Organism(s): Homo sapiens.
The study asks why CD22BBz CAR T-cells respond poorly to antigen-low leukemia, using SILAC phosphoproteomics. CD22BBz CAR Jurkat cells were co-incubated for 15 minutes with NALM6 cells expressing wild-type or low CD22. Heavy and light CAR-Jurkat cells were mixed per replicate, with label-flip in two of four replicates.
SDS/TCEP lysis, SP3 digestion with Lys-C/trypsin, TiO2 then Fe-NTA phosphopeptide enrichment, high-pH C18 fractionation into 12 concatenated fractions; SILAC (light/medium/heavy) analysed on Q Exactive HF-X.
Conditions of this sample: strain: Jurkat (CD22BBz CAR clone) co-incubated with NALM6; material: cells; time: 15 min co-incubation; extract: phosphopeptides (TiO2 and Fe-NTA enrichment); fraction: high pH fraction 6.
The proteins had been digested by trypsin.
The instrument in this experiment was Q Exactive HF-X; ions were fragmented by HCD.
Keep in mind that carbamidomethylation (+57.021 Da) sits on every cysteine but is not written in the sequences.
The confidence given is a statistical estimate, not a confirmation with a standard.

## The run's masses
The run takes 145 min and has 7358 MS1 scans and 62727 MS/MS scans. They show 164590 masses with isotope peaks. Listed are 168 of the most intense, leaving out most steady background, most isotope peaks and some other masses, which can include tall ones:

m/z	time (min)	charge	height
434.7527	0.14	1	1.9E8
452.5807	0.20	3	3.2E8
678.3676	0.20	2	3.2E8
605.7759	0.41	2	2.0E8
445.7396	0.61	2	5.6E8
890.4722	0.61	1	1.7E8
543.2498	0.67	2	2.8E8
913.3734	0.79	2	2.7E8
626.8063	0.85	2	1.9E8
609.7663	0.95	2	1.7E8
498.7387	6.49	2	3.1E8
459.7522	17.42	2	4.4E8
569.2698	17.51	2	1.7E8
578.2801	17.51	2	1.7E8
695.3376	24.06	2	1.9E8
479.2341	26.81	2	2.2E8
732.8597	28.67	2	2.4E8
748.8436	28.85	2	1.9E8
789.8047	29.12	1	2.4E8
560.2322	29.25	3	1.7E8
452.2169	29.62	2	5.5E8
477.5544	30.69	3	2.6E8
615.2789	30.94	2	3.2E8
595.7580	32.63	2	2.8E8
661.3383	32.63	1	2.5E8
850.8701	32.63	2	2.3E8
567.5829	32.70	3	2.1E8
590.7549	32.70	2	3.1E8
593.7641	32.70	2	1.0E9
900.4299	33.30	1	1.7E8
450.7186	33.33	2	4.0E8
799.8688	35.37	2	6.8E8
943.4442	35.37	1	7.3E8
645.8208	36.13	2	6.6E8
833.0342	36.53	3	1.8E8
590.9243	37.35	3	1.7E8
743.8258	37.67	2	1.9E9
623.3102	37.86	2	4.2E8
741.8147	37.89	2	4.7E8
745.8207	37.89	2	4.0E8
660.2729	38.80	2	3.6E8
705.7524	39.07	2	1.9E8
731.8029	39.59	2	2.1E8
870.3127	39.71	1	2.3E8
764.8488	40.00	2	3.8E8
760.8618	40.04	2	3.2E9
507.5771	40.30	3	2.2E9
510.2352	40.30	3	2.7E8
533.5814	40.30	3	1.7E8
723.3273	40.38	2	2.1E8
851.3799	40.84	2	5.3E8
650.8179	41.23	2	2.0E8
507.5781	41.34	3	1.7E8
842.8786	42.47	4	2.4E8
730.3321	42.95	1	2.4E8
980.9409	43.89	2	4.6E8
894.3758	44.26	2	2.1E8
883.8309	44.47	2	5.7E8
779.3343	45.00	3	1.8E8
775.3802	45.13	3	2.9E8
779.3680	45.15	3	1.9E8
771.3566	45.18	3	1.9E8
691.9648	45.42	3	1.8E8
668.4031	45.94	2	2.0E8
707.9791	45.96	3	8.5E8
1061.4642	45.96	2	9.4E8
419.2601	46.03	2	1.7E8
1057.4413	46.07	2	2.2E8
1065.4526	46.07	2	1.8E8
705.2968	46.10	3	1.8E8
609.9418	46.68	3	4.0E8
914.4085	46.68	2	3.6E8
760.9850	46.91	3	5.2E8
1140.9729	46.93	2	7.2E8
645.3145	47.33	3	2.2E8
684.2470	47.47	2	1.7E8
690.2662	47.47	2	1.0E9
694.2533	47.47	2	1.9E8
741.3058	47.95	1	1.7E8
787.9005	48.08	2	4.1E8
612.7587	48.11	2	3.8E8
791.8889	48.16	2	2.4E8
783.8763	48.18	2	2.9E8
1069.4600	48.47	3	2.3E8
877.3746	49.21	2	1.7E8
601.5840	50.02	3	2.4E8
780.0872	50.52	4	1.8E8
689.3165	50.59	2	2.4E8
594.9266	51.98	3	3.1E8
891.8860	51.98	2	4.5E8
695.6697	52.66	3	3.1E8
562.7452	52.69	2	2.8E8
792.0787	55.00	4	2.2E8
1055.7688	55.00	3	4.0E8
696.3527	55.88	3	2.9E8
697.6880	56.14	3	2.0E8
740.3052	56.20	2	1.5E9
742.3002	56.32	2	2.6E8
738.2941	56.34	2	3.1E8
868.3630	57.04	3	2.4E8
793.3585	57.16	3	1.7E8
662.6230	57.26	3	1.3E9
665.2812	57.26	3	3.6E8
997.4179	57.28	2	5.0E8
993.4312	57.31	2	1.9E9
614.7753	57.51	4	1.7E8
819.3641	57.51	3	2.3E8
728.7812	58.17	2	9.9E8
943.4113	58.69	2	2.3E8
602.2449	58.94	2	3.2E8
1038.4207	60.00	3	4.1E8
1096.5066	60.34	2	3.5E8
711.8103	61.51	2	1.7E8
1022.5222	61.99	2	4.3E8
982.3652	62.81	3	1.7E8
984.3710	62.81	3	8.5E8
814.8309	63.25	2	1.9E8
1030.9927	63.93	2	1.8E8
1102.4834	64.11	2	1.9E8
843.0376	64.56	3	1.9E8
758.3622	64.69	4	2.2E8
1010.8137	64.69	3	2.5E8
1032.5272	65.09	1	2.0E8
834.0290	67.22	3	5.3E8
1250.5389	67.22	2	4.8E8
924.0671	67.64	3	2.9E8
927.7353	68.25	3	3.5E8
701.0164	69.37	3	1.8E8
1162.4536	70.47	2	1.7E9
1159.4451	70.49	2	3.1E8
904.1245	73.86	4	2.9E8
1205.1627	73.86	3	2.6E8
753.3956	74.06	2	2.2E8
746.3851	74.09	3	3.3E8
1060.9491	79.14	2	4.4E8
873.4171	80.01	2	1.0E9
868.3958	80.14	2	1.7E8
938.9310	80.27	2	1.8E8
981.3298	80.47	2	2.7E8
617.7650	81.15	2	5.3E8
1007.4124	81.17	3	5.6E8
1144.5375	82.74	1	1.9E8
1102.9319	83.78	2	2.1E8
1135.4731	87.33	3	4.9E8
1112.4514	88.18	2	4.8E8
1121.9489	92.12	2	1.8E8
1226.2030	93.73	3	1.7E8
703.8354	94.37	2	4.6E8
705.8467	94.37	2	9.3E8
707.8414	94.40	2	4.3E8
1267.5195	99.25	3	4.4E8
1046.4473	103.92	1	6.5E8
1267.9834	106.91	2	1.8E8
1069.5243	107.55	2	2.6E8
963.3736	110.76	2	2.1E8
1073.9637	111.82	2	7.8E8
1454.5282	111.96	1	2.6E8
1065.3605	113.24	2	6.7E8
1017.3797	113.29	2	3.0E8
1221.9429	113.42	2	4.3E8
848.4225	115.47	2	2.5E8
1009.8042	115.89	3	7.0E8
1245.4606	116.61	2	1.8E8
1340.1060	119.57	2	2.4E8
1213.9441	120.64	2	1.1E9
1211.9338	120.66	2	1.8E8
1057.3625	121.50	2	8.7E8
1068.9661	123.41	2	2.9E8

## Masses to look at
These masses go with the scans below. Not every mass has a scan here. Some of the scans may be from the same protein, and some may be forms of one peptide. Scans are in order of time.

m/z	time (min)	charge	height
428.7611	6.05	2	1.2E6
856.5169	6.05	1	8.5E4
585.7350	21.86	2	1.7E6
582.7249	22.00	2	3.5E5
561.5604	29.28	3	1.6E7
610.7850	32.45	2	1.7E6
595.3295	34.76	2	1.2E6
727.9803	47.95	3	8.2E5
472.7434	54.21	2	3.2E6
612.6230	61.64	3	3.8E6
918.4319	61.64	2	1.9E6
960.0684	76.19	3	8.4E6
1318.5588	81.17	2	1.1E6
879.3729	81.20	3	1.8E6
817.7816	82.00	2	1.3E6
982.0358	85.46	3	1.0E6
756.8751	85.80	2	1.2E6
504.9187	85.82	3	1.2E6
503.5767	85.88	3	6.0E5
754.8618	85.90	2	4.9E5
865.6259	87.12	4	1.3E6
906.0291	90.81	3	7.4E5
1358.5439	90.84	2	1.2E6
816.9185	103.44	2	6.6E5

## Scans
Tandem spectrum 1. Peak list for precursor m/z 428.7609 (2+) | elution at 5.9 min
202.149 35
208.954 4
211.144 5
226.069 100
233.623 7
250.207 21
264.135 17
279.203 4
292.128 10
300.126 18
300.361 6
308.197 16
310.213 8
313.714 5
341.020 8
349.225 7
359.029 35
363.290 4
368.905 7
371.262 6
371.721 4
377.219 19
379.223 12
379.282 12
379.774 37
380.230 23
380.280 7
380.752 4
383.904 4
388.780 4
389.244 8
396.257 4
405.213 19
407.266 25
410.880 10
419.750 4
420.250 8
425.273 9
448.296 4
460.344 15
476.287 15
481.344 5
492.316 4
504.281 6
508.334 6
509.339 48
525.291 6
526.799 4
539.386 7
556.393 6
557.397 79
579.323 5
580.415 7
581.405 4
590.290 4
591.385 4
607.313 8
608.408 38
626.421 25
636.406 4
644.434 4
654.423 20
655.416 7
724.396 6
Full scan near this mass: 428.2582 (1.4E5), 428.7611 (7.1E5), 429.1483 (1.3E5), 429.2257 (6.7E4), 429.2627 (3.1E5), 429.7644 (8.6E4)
Possible peptides:
1. K[+4.0251]S[+79.9663]PPLVK[+4.0251]	99%
Protein: C-myc promoter-binding protein (DENND4A, Q7Z401)
Fragment assignments:
b2-H3PO4+	202.149
int(PL)	211.144
y2+	250.207
y5++	279.203
b2+	300.126
int(PPL)	308.197
int(PLV)	310.213
y6-H3PO4++	313.714
y3+	363.290
prec-H3PO4++	379.774
b4-H3PO4+	396.257
int(PPLV)	407.266
prec-NH3++	420.250
y4+	460.344
b5-H3PO4+	509.339
y5+	557.397
a5+	579.323
b5-NH3+	590.290
b5+	607.313
b6-H3PO4+	608.408
y6-H3PO4+	626.421
y6+	724.396

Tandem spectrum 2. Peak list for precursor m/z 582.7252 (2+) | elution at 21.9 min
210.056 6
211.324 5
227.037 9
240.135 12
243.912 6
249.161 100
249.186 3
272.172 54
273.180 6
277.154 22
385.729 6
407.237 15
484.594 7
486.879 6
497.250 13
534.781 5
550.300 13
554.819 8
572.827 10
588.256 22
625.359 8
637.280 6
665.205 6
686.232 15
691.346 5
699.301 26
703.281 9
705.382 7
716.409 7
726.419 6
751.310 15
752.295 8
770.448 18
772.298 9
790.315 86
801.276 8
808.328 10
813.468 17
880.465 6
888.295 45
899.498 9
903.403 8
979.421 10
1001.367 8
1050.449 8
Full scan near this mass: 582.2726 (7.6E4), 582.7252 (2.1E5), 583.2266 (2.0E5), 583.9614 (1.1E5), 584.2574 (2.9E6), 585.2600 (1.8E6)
Possible peptides:
1. YLSDSCS[+79.9663]PR	80%
2. YLSDS[+79.9663]CSPR	10%
Protein: Conserved oligomeric Golgi complex subunit 7 (COG7, P83436)
Fragment assignments under the best match:
a2+	249.161
y2+	272.172
b2+	277.154
y5-H3PO4+	588.256
y5+	686.232
y6-H3PO4+	703.281
y7-H3PO4+	790.315
y7+	888.295
y8-H3PO4+	903.403
y8+	1001.367

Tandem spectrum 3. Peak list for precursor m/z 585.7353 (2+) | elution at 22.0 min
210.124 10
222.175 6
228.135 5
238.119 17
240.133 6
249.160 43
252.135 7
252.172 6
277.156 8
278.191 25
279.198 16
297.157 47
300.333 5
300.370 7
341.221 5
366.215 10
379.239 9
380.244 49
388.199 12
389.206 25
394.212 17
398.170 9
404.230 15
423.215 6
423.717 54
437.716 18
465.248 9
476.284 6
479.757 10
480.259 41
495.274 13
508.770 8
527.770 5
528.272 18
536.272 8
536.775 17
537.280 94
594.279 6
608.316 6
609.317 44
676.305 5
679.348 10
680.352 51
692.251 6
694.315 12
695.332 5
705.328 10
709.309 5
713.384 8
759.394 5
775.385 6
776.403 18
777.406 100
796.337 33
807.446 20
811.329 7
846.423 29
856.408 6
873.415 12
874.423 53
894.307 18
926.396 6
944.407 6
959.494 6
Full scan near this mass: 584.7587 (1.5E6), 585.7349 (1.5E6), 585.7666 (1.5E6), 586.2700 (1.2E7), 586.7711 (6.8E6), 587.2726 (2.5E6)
Possible peptides:
1. YLSDSCS[+79.9663]PR[+6.0201]	35%
2. YLSDS[+79.9663]CSPR[+6.0201]	25%
Protein: Conserved oligomeric Golgi complex subunit 7 (COG7, P83436), if the peptide is right
Fragment assignments under the best match:
a2+	249.160
b2+	277.156
y2+	278.191
y5-H3PO4+	594.279
y5+	692.251
y6-H3PO4+	709.309
y7-H3PO4+	796.337
y7+	894.307

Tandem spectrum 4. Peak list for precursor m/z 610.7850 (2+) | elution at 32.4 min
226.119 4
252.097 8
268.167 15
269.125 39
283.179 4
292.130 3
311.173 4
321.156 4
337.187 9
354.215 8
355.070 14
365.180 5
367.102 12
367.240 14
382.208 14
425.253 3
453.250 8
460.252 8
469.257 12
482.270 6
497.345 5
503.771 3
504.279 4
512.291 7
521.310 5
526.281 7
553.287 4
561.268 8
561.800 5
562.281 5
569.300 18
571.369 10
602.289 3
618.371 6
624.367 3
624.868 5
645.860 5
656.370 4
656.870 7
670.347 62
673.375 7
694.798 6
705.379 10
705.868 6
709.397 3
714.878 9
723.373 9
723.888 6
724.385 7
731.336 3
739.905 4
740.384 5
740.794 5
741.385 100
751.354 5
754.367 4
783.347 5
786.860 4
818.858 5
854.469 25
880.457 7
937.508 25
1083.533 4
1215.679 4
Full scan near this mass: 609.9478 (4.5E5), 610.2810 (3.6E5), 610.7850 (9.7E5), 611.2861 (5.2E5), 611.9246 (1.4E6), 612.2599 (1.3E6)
Possible peptides:
1. ANT[+79.9663]LATSDVSR[+6.0201]	99%
Protein: M-phase phosphoprotein 9 (MPHOSPH9, Q99550)
Fragment assignments:
b3-H3PO4+	269.125
b3+	367.102
y3+	367.240
b4-H3PO4+	382.208
b5-H3PO4+	453.250
y9-H3PO4++	469.257
y4+	482.270
y10-H3PO4++	526.281
prec-H3PO4++	561.800
y5+	569.300
y6+	670.347
y7-H2O+	723.373
y7+	741.385
y8+	854.469
y9-H3PO4+	937.508

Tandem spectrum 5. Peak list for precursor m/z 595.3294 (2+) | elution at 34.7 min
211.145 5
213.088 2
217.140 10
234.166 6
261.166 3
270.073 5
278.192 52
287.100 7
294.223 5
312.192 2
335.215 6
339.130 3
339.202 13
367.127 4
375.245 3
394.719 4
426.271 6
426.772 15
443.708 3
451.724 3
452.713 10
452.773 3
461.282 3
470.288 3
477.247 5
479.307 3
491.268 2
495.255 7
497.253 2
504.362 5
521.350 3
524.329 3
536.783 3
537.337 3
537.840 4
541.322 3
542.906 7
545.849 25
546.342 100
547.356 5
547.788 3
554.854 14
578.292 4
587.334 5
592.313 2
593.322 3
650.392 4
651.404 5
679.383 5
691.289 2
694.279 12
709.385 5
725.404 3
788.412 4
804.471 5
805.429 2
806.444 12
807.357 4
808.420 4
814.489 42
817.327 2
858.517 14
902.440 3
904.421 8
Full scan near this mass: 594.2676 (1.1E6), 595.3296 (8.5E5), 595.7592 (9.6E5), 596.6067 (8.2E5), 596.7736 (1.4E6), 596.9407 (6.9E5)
Possible peptides: unidentified

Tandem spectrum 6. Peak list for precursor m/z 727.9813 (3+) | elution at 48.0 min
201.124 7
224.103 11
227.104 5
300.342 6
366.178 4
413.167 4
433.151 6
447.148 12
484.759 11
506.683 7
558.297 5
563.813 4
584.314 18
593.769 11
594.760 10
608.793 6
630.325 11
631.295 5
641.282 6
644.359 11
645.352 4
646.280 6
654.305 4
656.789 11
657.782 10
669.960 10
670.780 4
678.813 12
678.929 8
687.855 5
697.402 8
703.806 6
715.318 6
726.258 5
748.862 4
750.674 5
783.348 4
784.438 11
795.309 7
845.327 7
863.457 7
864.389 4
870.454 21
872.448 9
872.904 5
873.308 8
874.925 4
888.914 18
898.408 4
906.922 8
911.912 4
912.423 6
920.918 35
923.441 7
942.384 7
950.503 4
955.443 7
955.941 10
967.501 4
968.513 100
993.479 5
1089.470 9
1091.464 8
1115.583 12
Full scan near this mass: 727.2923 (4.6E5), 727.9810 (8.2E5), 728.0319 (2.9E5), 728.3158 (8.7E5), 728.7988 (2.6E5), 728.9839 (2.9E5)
Possible peptides:
1. SSPS[+79.9663]TENM[+15.9949]HFPSSISSQTR[+6.0201]	45%
2. SSPST[+79.9663]ENM[+15.9949]HFPSSISSQTR[+6.0201]	30%
3. SS[+79.9663]PSTENM[+15.9949]HFPSSISSQTR[+6.0201]	5%
Protein: C-myc promoter-binding protein (DENND4A, Q7Z401)
Fragment assignments under the best match:
y9++	484.759
y10++	558.297
y5+	584.314
y17+++	669.960
y6+	697.402
y13-NH3++	748.862
y7+	784.438
y16-H3PO4++	906.922
b17-NH3++	942.384
y9-H2O+	950.503
y17-H3PO4++	955.443
y17-H3PO4++ isotope	955.941
y9+	968.513
y10+	1115.583

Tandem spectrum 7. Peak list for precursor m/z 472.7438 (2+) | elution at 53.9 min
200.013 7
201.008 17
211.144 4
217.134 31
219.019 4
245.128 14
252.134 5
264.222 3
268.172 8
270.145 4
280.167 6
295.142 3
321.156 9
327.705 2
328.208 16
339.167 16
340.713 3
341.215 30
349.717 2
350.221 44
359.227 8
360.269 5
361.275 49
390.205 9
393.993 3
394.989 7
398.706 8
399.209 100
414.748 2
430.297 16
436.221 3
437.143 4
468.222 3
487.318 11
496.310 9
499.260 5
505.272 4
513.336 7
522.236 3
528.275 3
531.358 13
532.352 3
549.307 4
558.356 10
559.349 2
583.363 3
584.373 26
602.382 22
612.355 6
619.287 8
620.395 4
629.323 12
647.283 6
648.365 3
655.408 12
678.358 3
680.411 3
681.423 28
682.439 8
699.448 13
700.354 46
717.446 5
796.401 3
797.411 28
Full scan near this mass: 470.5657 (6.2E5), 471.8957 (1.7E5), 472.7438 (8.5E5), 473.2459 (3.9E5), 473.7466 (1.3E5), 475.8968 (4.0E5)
Possible peptides:
1. FPATS[+79.9663]PLK[+4.0251]	99%
Protein: DEP domain-containing protein 1A (DEPDC1, Q5TB30)
Fragment assignments:
int(PL)	211.144
a2+	217.134
b2+	245.128
int(PAT-H2O)	252.134
y2+	264.222
int(PAT)	270.145
y7-H3PO4++	350.221
y3+	361.275
y7-H2O++	390.205
y7++	399.209
y4-H3PO4+	430.297
int(PATS[+79.9663])	437.143
y4+	528.275
y6-H3PO4+	602.382
y5+	629.323
int(PATS[+79.9663]PL)	647.283
y6+	700.354
y7+	797.411

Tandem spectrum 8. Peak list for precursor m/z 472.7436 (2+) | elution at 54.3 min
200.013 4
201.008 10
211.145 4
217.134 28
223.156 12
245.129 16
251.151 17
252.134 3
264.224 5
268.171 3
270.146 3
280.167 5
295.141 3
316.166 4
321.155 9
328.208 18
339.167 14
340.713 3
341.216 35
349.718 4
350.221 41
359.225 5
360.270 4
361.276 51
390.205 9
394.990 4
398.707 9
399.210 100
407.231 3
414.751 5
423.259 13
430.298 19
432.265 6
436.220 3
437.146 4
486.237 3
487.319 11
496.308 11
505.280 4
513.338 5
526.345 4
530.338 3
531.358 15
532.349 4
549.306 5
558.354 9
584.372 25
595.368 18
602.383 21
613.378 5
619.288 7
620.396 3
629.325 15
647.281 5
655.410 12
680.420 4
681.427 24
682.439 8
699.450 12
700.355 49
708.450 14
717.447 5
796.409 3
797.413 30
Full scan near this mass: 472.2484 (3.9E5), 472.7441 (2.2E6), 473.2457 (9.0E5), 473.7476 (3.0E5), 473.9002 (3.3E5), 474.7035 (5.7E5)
Same precursor as scan 7 and at about the same time. The peaks in common include that scan's b2+, y2+, y3+, y5+, y6+, y7+ and y7++.
Possible peptides:
1. FPATS[+79.9663]PLK[+4.0251]	95%
2. FPAT[+79.9663]SPLK[+4.0251]	5%
Protein: DEP domain-containing protein 1A (DEPDC1, Q5TB30)
Fragment assignments under the best match:
int(PL)	211.145
a2+	217.134
b2+	245.129
int(PAT-H2O)	252.134
y2+	264.224
int(PAT)	270.146
b3+	316.166
y7-H3PO4++	350.221
y3+	361.276
y7-H2O++	390.205
y7++	399.210
y4-H3PO4+	430.298
int(PATS[+79.9663])	437.146
b5-H3PO4+	486.237
y6-H3PO4+	602.383
y5+	629.325
int(PATS[+79.9663]PL)	647.281
y6+	700.355
y7+	797.413

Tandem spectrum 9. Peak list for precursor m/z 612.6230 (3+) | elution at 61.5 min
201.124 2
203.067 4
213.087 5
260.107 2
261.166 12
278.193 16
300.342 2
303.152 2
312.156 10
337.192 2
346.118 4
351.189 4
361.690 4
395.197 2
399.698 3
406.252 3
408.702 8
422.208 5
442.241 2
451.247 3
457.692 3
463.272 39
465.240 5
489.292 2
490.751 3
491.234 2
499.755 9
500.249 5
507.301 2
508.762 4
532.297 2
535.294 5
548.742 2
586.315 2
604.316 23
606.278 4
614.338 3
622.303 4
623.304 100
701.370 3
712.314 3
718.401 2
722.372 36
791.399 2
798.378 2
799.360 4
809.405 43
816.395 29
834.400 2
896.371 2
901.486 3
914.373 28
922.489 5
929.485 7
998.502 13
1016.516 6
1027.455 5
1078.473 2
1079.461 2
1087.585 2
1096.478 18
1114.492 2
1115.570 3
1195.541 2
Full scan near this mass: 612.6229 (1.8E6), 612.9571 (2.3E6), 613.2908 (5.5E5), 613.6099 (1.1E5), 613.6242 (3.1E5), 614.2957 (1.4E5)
Possible peptides:
1. DSGR[+6.0201]LS[+79.9663]PDLSVCGQPR[+6.0201]	99%
Protein: Serine/threonine-protein kinase haspin (HASPIN, Q8TF76)
Fragment assignments:
int(LS)	201.124
b2+	203.067
int(PD)	213.087
int(VC)	260.107
y2-NH3+	261.166
y2+	278.193
y5++	312.156
int(CGQ)	346.118
b7-H3PO4++	351.189
y6++	361.690
y3+	406.252
b8-H3PO4++	408.702
b4+	422.208
b8++	457.692
y4+	463.272
b9-H3PO4++	465.240
a5+	507.301
b10-H3PO4++	508.762
b5+	535.294
b10-H2O++	548.742
b6-H3PO4+	604.316
y5-NH3+	606.278
y5+	623.304
b7-H3PO4+	701.370
y6+	722.372
y7-H2O+	791.399
y7+	809.405
b8-H3PO4+	816.395
b8+	914.373
y8+	922.489
b9-H3PO4+	929.485
b10-H3PO4+	1016.516
b9+	1027.455
b10-H2O+	1096.478
b10+	1114.492
b11-H2O+	1195.541

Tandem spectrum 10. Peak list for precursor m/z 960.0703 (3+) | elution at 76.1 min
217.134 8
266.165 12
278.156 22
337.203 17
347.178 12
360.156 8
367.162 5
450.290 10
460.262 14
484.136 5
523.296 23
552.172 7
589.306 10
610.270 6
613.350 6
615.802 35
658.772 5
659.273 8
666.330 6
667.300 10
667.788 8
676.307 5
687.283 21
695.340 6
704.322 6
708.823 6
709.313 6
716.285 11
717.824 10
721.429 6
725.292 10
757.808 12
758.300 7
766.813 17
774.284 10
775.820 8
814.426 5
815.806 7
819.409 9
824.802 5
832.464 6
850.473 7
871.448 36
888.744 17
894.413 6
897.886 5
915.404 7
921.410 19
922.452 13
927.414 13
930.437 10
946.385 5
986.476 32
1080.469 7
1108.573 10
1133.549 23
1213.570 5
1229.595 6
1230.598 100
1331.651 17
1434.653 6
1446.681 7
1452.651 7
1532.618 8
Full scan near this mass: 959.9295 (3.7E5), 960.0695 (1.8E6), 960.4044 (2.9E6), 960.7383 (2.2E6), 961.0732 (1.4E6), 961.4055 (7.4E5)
Possible peptides:
1. R[+6.0201]DS[+79.9663]LEK[+4.0251]ES[+79.9663]SDDDTPFDGSNYLADK[+4.0251]	55%
2. R[+6.0201]DS[+79.9663]LEK[+4.0251]ESS[+79.9663]DDDTPFDGSNYLADK[+4.0251]	40%
Protein: C-myc promoter-binding protein (DENND4A, Q7Z401)
Fragment assignments under the best match:
y4-NH3++	217.134
y2+	266.165
b2+	278.156
y3+	337.203
b3-H3PO4+	347.178
int(PFD)	360.156
y4+	450.290
b4-H3PO4+	460.262
b5-H3PO4+	589.306
b10-H3PO4++	610.270
y5+	613.350
y11++	615.802
y12++	666.330
b11-H3PO4++	667.788
b5+	687.283
b6-H3PO4+	721.429
b12-H3PO4++	725.292
b12++	774.284
b13-H3PO4++	775.820
y7+	814.426
b13-H2O++	815.806
b6+	819.409
b13++	824.802
b7-H3PO4+	850.473
y8+	871.448
b15-H3PO4++	897.886
prec-H3PO4+++	927.414
b7-H2O+	930.437
y9+	986.476
y10+	1133.549
y11-NH3+	1213.570
y11+	1230.598
y12+	1331.651
y13+	1446.681

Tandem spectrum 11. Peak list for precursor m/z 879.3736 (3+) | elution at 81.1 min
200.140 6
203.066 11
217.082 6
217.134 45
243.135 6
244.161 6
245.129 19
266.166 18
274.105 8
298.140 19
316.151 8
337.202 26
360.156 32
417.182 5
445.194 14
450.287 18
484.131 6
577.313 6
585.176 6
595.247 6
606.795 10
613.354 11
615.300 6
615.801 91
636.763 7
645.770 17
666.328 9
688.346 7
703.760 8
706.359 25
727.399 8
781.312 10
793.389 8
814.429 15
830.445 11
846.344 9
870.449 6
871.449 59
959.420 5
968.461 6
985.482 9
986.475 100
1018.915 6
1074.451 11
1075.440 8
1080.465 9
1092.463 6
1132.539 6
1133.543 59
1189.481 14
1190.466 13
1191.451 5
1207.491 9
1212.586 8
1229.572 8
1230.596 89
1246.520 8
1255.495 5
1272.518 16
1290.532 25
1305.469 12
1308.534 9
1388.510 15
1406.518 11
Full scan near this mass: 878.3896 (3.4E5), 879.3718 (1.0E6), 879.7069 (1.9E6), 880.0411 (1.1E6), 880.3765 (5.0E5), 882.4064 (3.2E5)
Possible peptides:
1. DSLEK[+4.0251]ESS[+79.9663]DDDTPFDGSNYLADK[+4.0251]	90%
2. DSLEK[+4.0251]ES[+79.9663]SDDDTPFDGSNYLADK[+4.0251]	5%
Protein: C-myc promoter-binding protein (DENND4A, Q7Z401)
Fragment assignments under the best match:
b2+	203.066
int(ES)	217.082
y4-NH3++	217.134
int(LE)	243.135
int(PF)	245.129
y2+	266.166
b3-H2O+	298.140
b3+	316.151
y3+	337.202
int(PFD)	360.156
b4+	445.194
y4+	450.287
b5+	577.313
y11-H2O++	606.795
y5+	613.354
y11++	615.801
y12++	666.328
b6-H2O+	688.346
b12++	703.760
b6+	706.359
y6+	727.399
b7+	793.389
y7+	814.429
y8+	871.449
y9-H2O+	968.461
y9+	986.475
b10-H3PO4+	1092.463
y10+	1133.543
b11-H3PO4+	1207.491
y11-H2O+	1212.586
y11+	1230.596
b11+	1305.469
b12-H3PO4+	1308.534
b12-H2O+	1388.510
b12+	1406.518

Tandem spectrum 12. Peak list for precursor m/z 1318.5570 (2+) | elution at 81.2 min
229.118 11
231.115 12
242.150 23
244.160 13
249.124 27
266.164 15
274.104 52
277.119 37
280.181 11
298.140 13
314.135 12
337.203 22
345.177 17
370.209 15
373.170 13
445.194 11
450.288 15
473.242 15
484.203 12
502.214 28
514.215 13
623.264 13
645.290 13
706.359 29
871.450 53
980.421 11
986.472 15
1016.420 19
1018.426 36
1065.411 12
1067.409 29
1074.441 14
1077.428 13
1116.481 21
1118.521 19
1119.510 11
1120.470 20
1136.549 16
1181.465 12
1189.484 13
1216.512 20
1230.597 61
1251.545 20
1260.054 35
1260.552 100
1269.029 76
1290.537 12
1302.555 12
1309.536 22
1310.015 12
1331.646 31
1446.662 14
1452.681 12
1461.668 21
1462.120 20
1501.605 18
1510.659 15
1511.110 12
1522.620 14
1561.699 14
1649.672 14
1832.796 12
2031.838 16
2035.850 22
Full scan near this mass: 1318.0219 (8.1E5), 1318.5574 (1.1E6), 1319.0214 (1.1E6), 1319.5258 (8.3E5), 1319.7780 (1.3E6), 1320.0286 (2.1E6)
The same neutral mass as scan 11, in a different charge state and at about the same time. A modification may sit on another residue here, which would move the fragments between the two sites. The peaks in common include scan 11's b4+, b6+, y2+, y3+, y4+, y8+, y9+ and y11+.
Possible peptides:
1. DSLEK[+4.0251]ES[+79.9663]SDDDTPFDGSNYLADK[+4.0251]	55%
2. DSLEK[+4.0251]ESS[+79.9663]DDDTPFDGSNYLADK[+4.0251]	40%
Protein: C-myc promoter-binding protein (DENND4A, Q7Z401)
Fragment assignments under the best match:
y2+	266.164
b3-H2O+	298.140
int(DTP)	314.135
y3+	337.203
b4+	445.194
y4+	450.288
b6+	706.359
y8+	871.450
y9+	986.472
y11+	1230.597
prec-H2O++	1309.536
y12+	1331.646
y13+	1446.662
y14+	1561.699
y17-H3PO4+	1832.796

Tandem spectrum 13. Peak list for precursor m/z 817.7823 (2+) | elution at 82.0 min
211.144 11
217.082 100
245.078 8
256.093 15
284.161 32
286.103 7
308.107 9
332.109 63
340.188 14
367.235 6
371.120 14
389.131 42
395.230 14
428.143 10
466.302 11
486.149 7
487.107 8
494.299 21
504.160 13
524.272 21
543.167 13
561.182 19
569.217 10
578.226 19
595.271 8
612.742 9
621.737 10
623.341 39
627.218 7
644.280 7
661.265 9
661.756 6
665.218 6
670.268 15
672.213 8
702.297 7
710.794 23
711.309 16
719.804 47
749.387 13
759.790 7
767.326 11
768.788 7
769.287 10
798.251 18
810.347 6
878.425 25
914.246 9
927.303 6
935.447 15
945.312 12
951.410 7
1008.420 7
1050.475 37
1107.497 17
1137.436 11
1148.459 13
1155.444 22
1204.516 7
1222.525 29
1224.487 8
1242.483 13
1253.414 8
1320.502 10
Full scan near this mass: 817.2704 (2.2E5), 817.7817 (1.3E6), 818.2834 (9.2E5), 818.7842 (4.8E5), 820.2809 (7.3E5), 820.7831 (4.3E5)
Possible peptides:
1. VPSPLEGS[+79.9663]EGDGDT[+79.9663]D	99%
Protein: Pseudouridylate synthase 1 homolog (PUS1, Q9Y606)
Fragment assignments:
int(PL)	211.144
y2-H3PO4+	217.082
b3+	284.161
y3-H3PO4+	332.109
int(PLE)	340.188
y4-H3PO4+	389.131
int(PSPL)	395.230
a5+	466.302
y4+	487.107
b5+	494.299
y5-H3PO4+	504.160
int(PSPLE)	524.272
y6-H3PO4+	561.182
b6+	623.341
b8-H3PO4+	749.387
prec-H3PO4++	768.788
prec-H3PO4++ isotope	769.287
b9-H3PO4+	878.425
y9-H3PO4+	914.246
b10-H3PO4+	935.447
b11-H3PO4+	1050.475
b12-H3PO4+	1107.497
b11+	1148.459
b13-H3PO4+	1222.525
y12-H3PO4+	1253.414
b13+	1320.502

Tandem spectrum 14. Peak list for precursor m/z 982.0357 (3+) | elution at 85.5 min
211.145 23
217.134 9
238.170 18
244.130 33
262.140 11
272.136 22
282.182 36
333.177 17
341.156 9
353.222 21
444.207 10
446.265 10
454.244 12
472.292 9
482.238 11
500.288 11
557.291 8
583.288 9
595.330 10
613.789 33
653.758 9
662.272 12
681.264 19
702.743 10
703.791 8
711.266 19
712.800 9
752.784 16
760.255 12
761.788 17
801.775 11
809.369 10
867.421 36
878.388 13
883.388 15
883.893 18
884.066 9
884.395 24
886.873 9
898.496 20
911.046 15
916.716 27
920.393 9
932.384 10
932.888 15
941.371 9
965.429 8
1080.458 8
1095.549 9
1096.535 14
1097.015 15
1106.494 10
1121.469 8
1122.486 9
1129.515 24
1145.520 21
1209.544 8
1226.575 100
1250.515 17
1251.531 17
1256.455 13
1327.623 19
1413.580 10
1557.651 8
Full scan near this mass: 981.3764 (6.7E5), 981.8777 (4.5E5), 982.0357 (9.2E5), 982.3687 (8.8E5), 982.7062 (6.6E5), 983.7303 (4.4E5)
Possible peptides:
1. RDS[+79.9663]LEKES[+79.9663]S[+79.9663]DDDTPFDGSNYLADK	98%
Protein: C-myc promoter-binding protein (DENND4A, Q7Z401)
Fragment assignments:
y2-H2O+	244.130
y2+	262.140
b2+	272.136
y3+	333.177
b3-H3PO4+	341.156
y4+	446.265
b4-H3PO4+	454.244
b5-H3PO4+	583.288
y11++	613.789
b5+	681.264
b11-H3PO4++	702.743
b12-H3PO4++	760.255
b6+	809.369
y8+	867.421
b7-H2O+	920.393
y9-NH3+	965.429
y10+	1129.515
y11-NH3+	1209.544
y11+	1226.575
y12+	1327.623
y14+	1557.651

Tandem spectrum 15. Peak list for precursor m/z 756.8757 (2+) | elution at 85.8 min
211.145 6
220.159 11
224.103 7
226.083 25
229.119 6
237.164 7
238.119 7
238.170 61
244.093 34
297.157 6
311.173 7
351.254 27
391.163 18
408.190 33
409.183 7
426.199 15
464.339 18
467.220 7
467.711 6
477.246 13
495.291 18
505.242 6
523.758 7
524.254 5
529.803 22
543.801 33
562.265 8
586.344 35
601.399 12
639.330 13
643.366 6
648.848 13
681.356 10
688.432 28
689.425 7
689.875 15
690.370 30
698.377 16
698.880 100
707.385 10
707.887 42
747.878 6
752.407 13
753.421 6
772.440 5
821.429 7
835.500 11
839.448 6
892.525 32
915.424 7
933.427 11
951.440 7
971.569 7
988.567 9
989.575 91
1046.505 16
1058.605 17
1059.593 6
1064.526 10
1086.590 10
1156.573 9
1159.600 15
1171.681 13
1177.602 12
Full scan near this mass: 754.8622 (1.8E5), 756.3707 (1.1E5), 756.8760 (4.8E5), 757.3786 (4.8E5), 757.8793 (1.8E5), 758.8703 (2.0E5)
Possible peptides:
1. ENLS[+79.9663]PGFSHLLSK[+4.0251]	99%
Protein: M-phase phosphoprotein 9 (MPHOSPH9, Q99550)
Fragment assignments:
y2-H2O+	220.159
b2-H2O+	226.083
y2+	238.170
b2+	244.093
y3+	351.254
b4-H3PO4+	426.199
y4+	464.339
y9++	495.291
y10-H3PO4++	529.803
y11-H3PO4++	586.344
y5+	601.399
int(PGFSHL)	639.330
y12-H3PO4++	643.366
y6+	688.432
prec-H3PO4++	707.887
y7+	835.500
y8+	892.525
b9-H3PO4+	951.440
y9-H2O+	971.569
y9+	989.575
y10-H3PO4+	1058.605
b10-H3PO4+	1064.526
y10+	1156.573
y11-H3PO4+	1171.681
b11-H3PO4+	1177.602

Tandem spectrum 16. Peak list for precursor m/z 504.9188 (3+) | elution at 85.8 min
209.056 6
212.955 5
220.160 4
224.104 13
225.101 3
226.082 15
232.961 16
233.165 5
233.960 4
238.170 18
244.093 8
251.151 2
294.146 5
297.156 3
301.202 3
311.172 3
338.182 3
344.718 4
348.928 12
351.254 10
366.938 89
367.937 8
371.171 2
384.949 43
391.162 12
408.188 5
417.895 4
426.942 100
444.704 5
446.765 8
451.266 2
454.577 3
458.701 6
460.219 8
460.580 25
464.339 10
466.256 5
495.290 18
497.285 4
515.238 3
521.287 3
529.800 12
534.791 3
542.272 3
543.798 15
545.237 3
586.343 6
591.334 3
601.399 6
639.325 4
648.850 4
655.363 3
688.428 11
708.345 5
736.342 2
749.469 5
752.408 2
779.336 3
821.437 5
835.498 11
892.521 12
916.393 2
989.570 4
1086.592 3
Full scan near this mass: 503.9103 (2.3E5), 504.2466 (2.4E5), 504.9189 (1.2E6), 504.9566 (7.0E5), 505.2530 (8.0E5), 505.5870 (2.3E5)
The same neutral mass as scan 15, in a different charge state and at about the same time. Shared peaks include scan 15's y3+, y4+, y5+, y6+, y7+, y8+, y9+ and y9++.
Possible peptides:
1. ENLS[+79.9663]PGFSHLLSK[+4.0251]	99%
Protein: M-phase phosphoprotein 9 (MPHOSPH9, Q99550)
Fragment assignments:
y2-H2O+	220.160
b2-H2O+	226.082
y2+	238.170
b2+	244.093
y5++	301.202
int(SHL)	338.182
y6++	344.718
y3+	351.254
y8++	446.765
int(SHLL)	451.266
y4+	464.339
y9++	495.290
y10-H3PO4++	529.800
y11-H3PO4++	586.343
y5+	601.399
int(PGFSHL)	639.325
y6+	688.428
y7+	835.498
y8+	892.521
y9+	989.570

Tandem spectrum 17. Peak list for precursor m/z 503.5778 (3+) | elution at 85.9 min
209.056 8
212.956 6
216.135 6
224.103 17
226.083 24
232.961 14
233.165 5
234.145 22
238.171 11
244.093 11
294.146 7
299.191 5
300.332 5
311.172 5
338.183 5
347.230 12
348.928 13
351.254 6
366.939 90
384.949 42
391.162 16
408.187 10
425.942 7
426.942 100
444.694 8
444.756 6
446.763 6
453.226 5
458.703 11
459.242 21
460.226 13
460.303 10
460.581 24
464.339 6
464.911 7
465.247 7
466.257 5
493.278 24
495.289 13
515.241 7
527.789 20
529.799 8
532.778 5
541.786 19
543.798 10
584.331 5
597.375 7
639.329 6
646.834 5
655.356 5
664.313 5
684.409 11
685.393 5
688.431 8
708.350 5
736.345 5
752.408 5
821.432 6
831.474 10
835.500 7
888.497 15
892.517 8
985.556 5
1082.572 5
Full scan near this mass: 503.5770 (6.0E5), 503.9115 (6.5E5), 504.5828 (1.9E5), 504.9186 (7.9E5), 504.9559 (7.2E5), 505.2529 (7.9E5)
Against scan 16, this peptide measures about 4.02 Da lighter. Shared peaks include that scan's b2+. Moved by the same mass, divided by the ion's charge: scan 16's y2+ to 234.145, y3+ to 347.230, y5+ to 597.375, y5++ to 299.191, y6+ to 684.409.
Possible peptides:
1. ENLS[+79.9663]PGFSHLLSK	99%
Protein: M-phase phosphoprotein 9 (MPHOSPH9, Q99550)
Fragment assignments:
y2-H2O+	216.135
b2-H2O+	226.083
y2+	234.145
b2+	244.093
y5++	299.191
int(SHL)	338.183
y3+	347.230
y8++	444.756
y9++	493.278
y10-H3PO4++	527.789
y11-H3PO4++	584.331
y5+	597.375
int(PGFSHL)	639.329
y6+	684.409
y7+	831.474
y8+	888.497
y9+	985.556

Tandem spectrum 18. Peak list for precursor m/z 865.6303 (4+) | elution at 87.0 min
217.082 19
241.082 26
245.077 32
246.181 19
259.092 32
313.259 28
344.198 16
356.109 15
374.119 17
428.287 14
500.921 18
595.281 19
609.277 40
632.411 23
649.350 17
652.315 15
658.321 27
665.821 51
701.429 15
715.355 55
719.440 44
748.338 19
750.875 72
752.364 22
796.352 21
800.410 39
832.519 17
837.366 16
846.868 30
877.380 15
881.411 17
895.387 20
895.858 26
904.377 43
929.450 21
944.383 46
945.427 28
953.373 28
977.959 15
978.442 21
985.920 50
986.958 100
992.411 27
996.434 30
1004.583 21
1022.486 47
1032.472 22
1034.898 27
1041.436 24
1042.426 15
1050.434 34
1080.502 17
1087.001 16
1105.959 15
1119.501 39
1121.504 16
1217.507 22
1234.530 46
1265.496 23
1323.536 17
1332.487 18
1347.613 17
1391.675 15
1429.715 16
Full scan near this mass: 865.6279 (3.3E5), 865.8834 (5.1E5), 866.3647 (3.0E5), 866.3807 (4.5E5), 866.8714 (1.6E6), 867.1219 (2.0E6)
Possible peptides:
1. GVK[+4.0251]PVFSIGDEEEYDTDEIDSSSMS[+79.9663]DDDR[+6.0201]K[+4.0251]	45%
2. GVK[+4.0251]PVFSIGDEEEYDTDEIDSSS[+79.9663]MSDDDR[+6.0201]K[+4.0251]	40%
3. GVK[+4.0251]PVFSIGDEEEYDTDEIDSS[+79.9663]SMSDDDR[+6.0201]K[+4.0251]	10%
Protein: TBC1 domain family member 23 (TBC1D23, Q9NUY8)
Fragment assignments under the best match:
y2+	313.259
int(PVF)	344.198
int(DEE-H2O)	356.109
int(DEE)	374.119
y3+	428.287
b6+	632.411
b7-H2O+	701.429
b7+	719.440
y14-H3PO4++	796.352
b8+	832.519
y15-H3PO4++	846.868
y15++	895.858
y16-H3PO4++	904.377
y8-H3PO4+	945.427
y16++	953.373
y17-H3PO4++	985.920
b10+	1004.583
y9-H3PO4+	1032.472
y17++	1034.898
y18-H3PO4++	1050.434
y10-H3PO4+	1119.501
y11-H3PO4+	1234.530
y22-H3PO4++	1265.496
y11+	1332.487
y12-H3PO4+	1347.613
b13+	1391.675

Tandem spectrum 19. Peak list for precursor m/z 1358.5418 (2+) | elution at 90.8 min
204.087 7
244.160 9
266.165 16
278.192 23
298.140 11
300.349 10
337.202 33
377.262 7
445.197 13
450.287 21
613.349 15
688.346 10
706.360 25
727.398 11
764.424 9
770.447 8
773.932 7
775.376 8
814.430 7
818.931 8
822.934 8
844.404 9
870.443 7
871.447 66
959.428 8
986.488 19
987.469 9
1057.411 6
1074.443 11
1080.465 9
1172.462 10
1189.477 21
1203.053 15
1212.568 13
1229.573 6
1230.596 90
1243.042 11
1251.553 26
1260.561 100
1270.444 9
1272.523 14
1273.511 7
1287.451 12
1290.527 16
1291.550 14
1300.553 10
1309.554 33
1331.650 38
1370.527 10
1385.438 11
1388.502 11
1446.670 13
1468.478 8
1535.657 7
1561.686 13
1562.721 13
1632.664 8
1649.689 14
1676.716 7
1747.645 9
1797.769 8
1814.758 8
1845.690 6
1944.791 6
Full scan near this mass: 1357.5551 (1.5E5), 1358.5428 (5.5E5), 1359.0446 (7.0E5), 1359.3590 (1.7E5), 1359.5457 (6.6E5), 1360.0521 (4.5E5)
Relative to scan 11, the neutral mass is about 79.97 Da heavier. Recurring here: that scan's y3+, y4+, y5+, y6+, y7+, y8+, y9+ and y11+. Shifted by that mass: scan 11's b11+ to 1385.438.
Possible peptides:
1. DSLEK[+4.0251]ES[+79.9663]S[+79.9663]DDDTPFDGSNYLADK[+4.0251]	99%
Protein: C-myc promoter-binding protein (DENND4A, Q7Z401)
Fragment assignments:
y2+	266.165
b3-H2O+	298.140
y3+	337.202
b4+	445.197
y4+	450.287
y5+	613.349
b6-H2O+	688.346
b6+	706.360
y6+	727.398
b7-H3PO4+	775.376
y7+	814.430
y8+	871.447
y9+	986.488
b9-H3PO4+	1057.411
y11-H2O+	1212.568
y11+	1230.596
b11-H3PO4+	1287.451
prec-H3PO4++	1309.554
y12+	1331.650
b11+	1385.438
b12-H3PO4+	1388.502
y13+	1446.670
b12-H2O+	1468.478
y14+	1561.686
y15+	1676.716
b15-H3PO4+	1747.645

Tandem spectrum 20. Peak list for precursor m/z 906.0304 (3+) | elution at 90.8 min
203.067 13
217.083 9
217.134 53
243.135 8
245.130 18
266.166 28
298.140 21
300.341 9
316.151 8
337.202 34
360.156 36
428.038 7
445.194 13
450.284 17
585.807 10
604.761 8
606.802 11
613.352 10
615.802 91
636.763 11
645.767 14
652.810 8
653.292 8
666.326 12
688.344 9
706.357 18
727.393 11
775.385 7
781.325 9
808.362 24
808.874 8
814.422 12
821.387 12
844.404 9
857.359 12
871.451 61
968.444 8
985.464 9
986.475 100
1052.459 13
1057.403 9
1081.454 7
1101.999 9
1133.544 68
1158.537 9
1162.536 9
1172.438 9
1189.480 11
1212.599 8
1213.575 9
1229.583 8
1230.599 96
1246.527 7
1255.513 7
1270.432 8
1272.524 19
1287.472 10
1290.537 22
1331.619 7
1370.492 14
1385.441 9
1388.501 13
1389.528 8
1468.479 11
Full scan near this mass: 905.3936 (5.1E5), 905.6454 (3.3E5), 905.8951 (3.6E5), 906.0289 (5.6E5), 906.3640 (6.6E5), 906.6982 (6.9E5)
The same neutral mass as scan 19, in a different charge state and at about the same time. The peaks in common include scan 19's y3+, y4+, y5+, y6+, y7+, y8+, y9+ and y11+.
Possible peptides:
1. DSLEK[+4.0251]ES[+79.9663]S[+79.9663]DDDTPFDGSNYLADK[+4.0251]	99%
Protein: C-myc promoter-binding protein (DENND4A, Q7Z401)
Fragment assignments:
b2+	203.067
int(DT)	217.083
y4-NH3++	217.134
int(LE)	243.135
int(PF)	245.130
y2+	266.166
b3-H2O+	298.140
b3+	316.151
y3+	337.202
int(PFD)	360.156
b4+	445.194
y4+	450.284
y11-H2O++	606.802
y5+	613.352
y11++	615.802
y12++	666.326
b6-H2O+	688.344
b6+	706.357
y6+	727.393
b7-H3PO4+	775.385
y7+	814.422
y8+	871.451
y9+	986.475
b9-H3PO4+	1057.403
y10+	1133.544
b10-H3PO4+	1172.438
y11-NH3+	1213.575
y11+	1230.599
b11+	1385.441
b12-H3PO4+	1388.501
b12-H2O+	1468.479

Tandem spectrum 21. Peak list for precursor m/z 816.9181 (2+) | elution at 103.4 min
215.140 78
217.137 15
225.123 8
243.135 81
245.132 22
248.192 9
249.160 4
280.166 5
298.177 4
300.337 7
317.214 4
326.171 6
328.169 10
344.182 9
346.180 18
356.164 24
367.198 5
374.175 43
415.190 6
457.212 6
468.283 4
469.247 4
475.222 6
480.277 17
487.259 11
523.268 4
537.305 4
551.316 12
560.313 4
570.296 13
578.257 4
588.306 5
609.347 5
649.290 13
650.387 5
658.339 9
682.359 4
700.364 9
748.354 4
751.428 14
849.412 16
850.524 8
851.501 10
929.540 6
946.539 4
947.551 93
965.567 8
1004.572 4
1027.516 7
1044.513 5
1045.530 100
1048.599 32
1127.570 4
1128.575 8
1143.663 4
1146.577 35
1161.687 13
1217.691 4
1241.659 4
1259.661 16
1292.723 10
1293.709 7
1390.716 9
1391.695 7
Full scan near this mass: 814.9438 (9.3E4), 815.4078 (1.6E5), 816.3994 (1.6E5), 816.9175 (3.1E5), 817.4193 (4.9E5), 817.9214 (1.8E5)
Possible peptides:
1. EIMLTPVTVAYS[+79.9663]PK[+4.0251]	99%
Protein: M-phase phosphoprotein 9 (MPHOSPH9, Q99550)
Fragment assignments:
a2+	215.140
int(IM-CO)	217.137
b2-H2O+	225.123
b2+	243.135
int(IM)	245.132
y2+	248.192
int(TPV-H2O)	280.166
int(TPV)	298.177
y3-H3PO4+	317.214
a3+	346.180
b3-H2O+	356.164
b3+	374.175
y3+	415.190
int(PVTVA)	468.283
b4-H2O+	469.247
y4-H3PO4+	480.277
b4+	487.259
y9++	523.268
y5-H3PO4+	551.316
a5+	560.313
b5-H2O+	570.296
y4+	578.257
b5+	588.306
y5+	649.290
y6-H3PO4+	650.387
y6+	748.354
y7-H3PO4+	751.428
y7+	849.412
y9-H3PO4+	947.551
y9-H2O+	1027.516
y9+	1045.530
y10-H3PO4+	1048.599
y10-H2O+	1128.575
y10+	1146.577
y11-H3PO4+	1161.687
y11-H2O+	1241.659
y11+	1259.661
y12-H3PO4+	1292.723

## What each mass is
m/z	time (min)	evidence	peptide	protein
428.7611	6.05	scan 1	K[+4.0251]S[+79.9663]PPLVK[+4.0251]	DENND4A
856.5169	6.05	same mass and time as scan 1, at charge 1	K[+4.0251]S[+79.9663]PPLVK[+4.0251]	DENND4A
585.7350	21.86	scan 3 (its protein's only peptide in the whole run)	YLSDSCS[+79.9663]PR[+6.0201] (only a guess)	COG7, if the peptide is right (rests on one peptide)
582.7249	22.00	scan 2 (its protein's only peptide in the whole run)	YLSDSCS[+79.9663]PR (site uncertain)	COG7 (rests on one peptide)
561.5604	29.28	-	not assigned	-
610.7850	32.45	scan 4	ANT[+79.9663]LATSDVSR[+6.0201]	MPHOSPH9
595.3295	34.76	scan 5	not assigned	-
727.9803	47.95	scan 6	SSPS[+79.9663]TENM[+15.9949]HFPSSISSQTR[+6.0201] (site uncertain)	DENND4A
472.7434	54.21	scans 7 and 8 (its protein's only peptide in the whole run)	FPATS[+79.9663]PLK[+4.0251]	DEPDC1 (rests on one peptide)
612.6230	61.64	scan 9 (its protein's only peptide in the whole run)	DSGR[+6.0201]LS[+79.9663]PDLSVCGQPR[+6.0201]	HASPIN (rests on one peptide)
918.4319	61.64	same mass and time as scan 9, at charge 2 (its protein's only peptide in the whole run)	DSGR[+6.0201]LS[+79.9663]PDLSVCGQPR[+6.0201]	HASPIN (rests on one peptide)
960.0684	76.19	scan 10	R[+6.0201]DS[+79.9663]LEK[+4.0251]ES[+79.9663]SDDDTPFDGSNYLADK[+4.0251] (site uncertain)	DENND4A
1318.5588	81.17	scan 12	DSLEK[+4.0251]ES[+79.9663]SDDDTPFDGSNYLADK[+4.0251] (site uncertain)	DENND4A
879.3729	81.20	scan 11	DSLEK[+4.0251]ESS[+79.9663]DDDTPFDGSNYLADK[+4.0251] (site uncertain)	DENND4A
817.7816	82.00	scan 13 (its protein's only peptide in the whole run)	VPSPLEGS[+79.9663]EGDGDT[+79.9663]D	PUS1 (rests on one peptide)
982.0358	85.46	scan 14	RDS[+79.9663]LEKES[+79.9663]S[+79.9663]DDDTPFDGSNYLADK	DENND4A
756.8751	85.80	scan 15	ENLS[+79.9663]PGFSHLLSK[+4.0251]	MPHOSPH9
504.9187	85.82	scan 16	ENLS[+79.9663]PGFSHLLSK[+4.0251]	MPHOSPH9
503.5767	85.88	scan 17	ENLS[+79.9663]PGFSHLLSK	MPHOSPH9
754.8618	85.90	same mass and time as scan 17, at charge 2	ENLS[+79.9663]PGFSHLLSK	MPHOSPH9
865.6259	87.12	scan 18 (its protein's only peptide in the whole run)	GVK[+4.0251]PVFSIGDEEEYDTDEIDSSSMS[+79.9663]DDDR[+6.0201]K[+4.0251] (site uncertain)	TBC1D23 (rests on one peptide)
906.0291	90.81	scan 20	DSLEK[+4.0251]ES[+79.9663]S[+79.9663]DDDTPFDGSNYLADK[+4.0251]	DENND4A
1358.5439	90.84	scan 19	DSLEK[+4.0251]ES[+79.9663]S[+79.9663]DDDTPFDGSNYLADK[+4.0251]	DENND4A
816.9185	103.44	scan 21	EIMLTPVTVAYS[+79.9663]PK[+4.0251]	MPHOSPH9

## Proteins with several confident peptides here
- Scans 1, 6, 10, 11, 12, 14, 19 and 20: 4 peptides of C-myc promoter-binding protein (DENND4A, Q7Z401). These scans cover residues 1091-1114, 1239-1245 and 1508-1526 of its 1863 residues.
- Scans 4, 15, 16, 17 and 21: 3 peptides of M-phase phosphoprotein 9 (MPHOSPH9, Q99550). These scans cover residues 818-828, 973-986 and 991-1003 of its 1183 residues.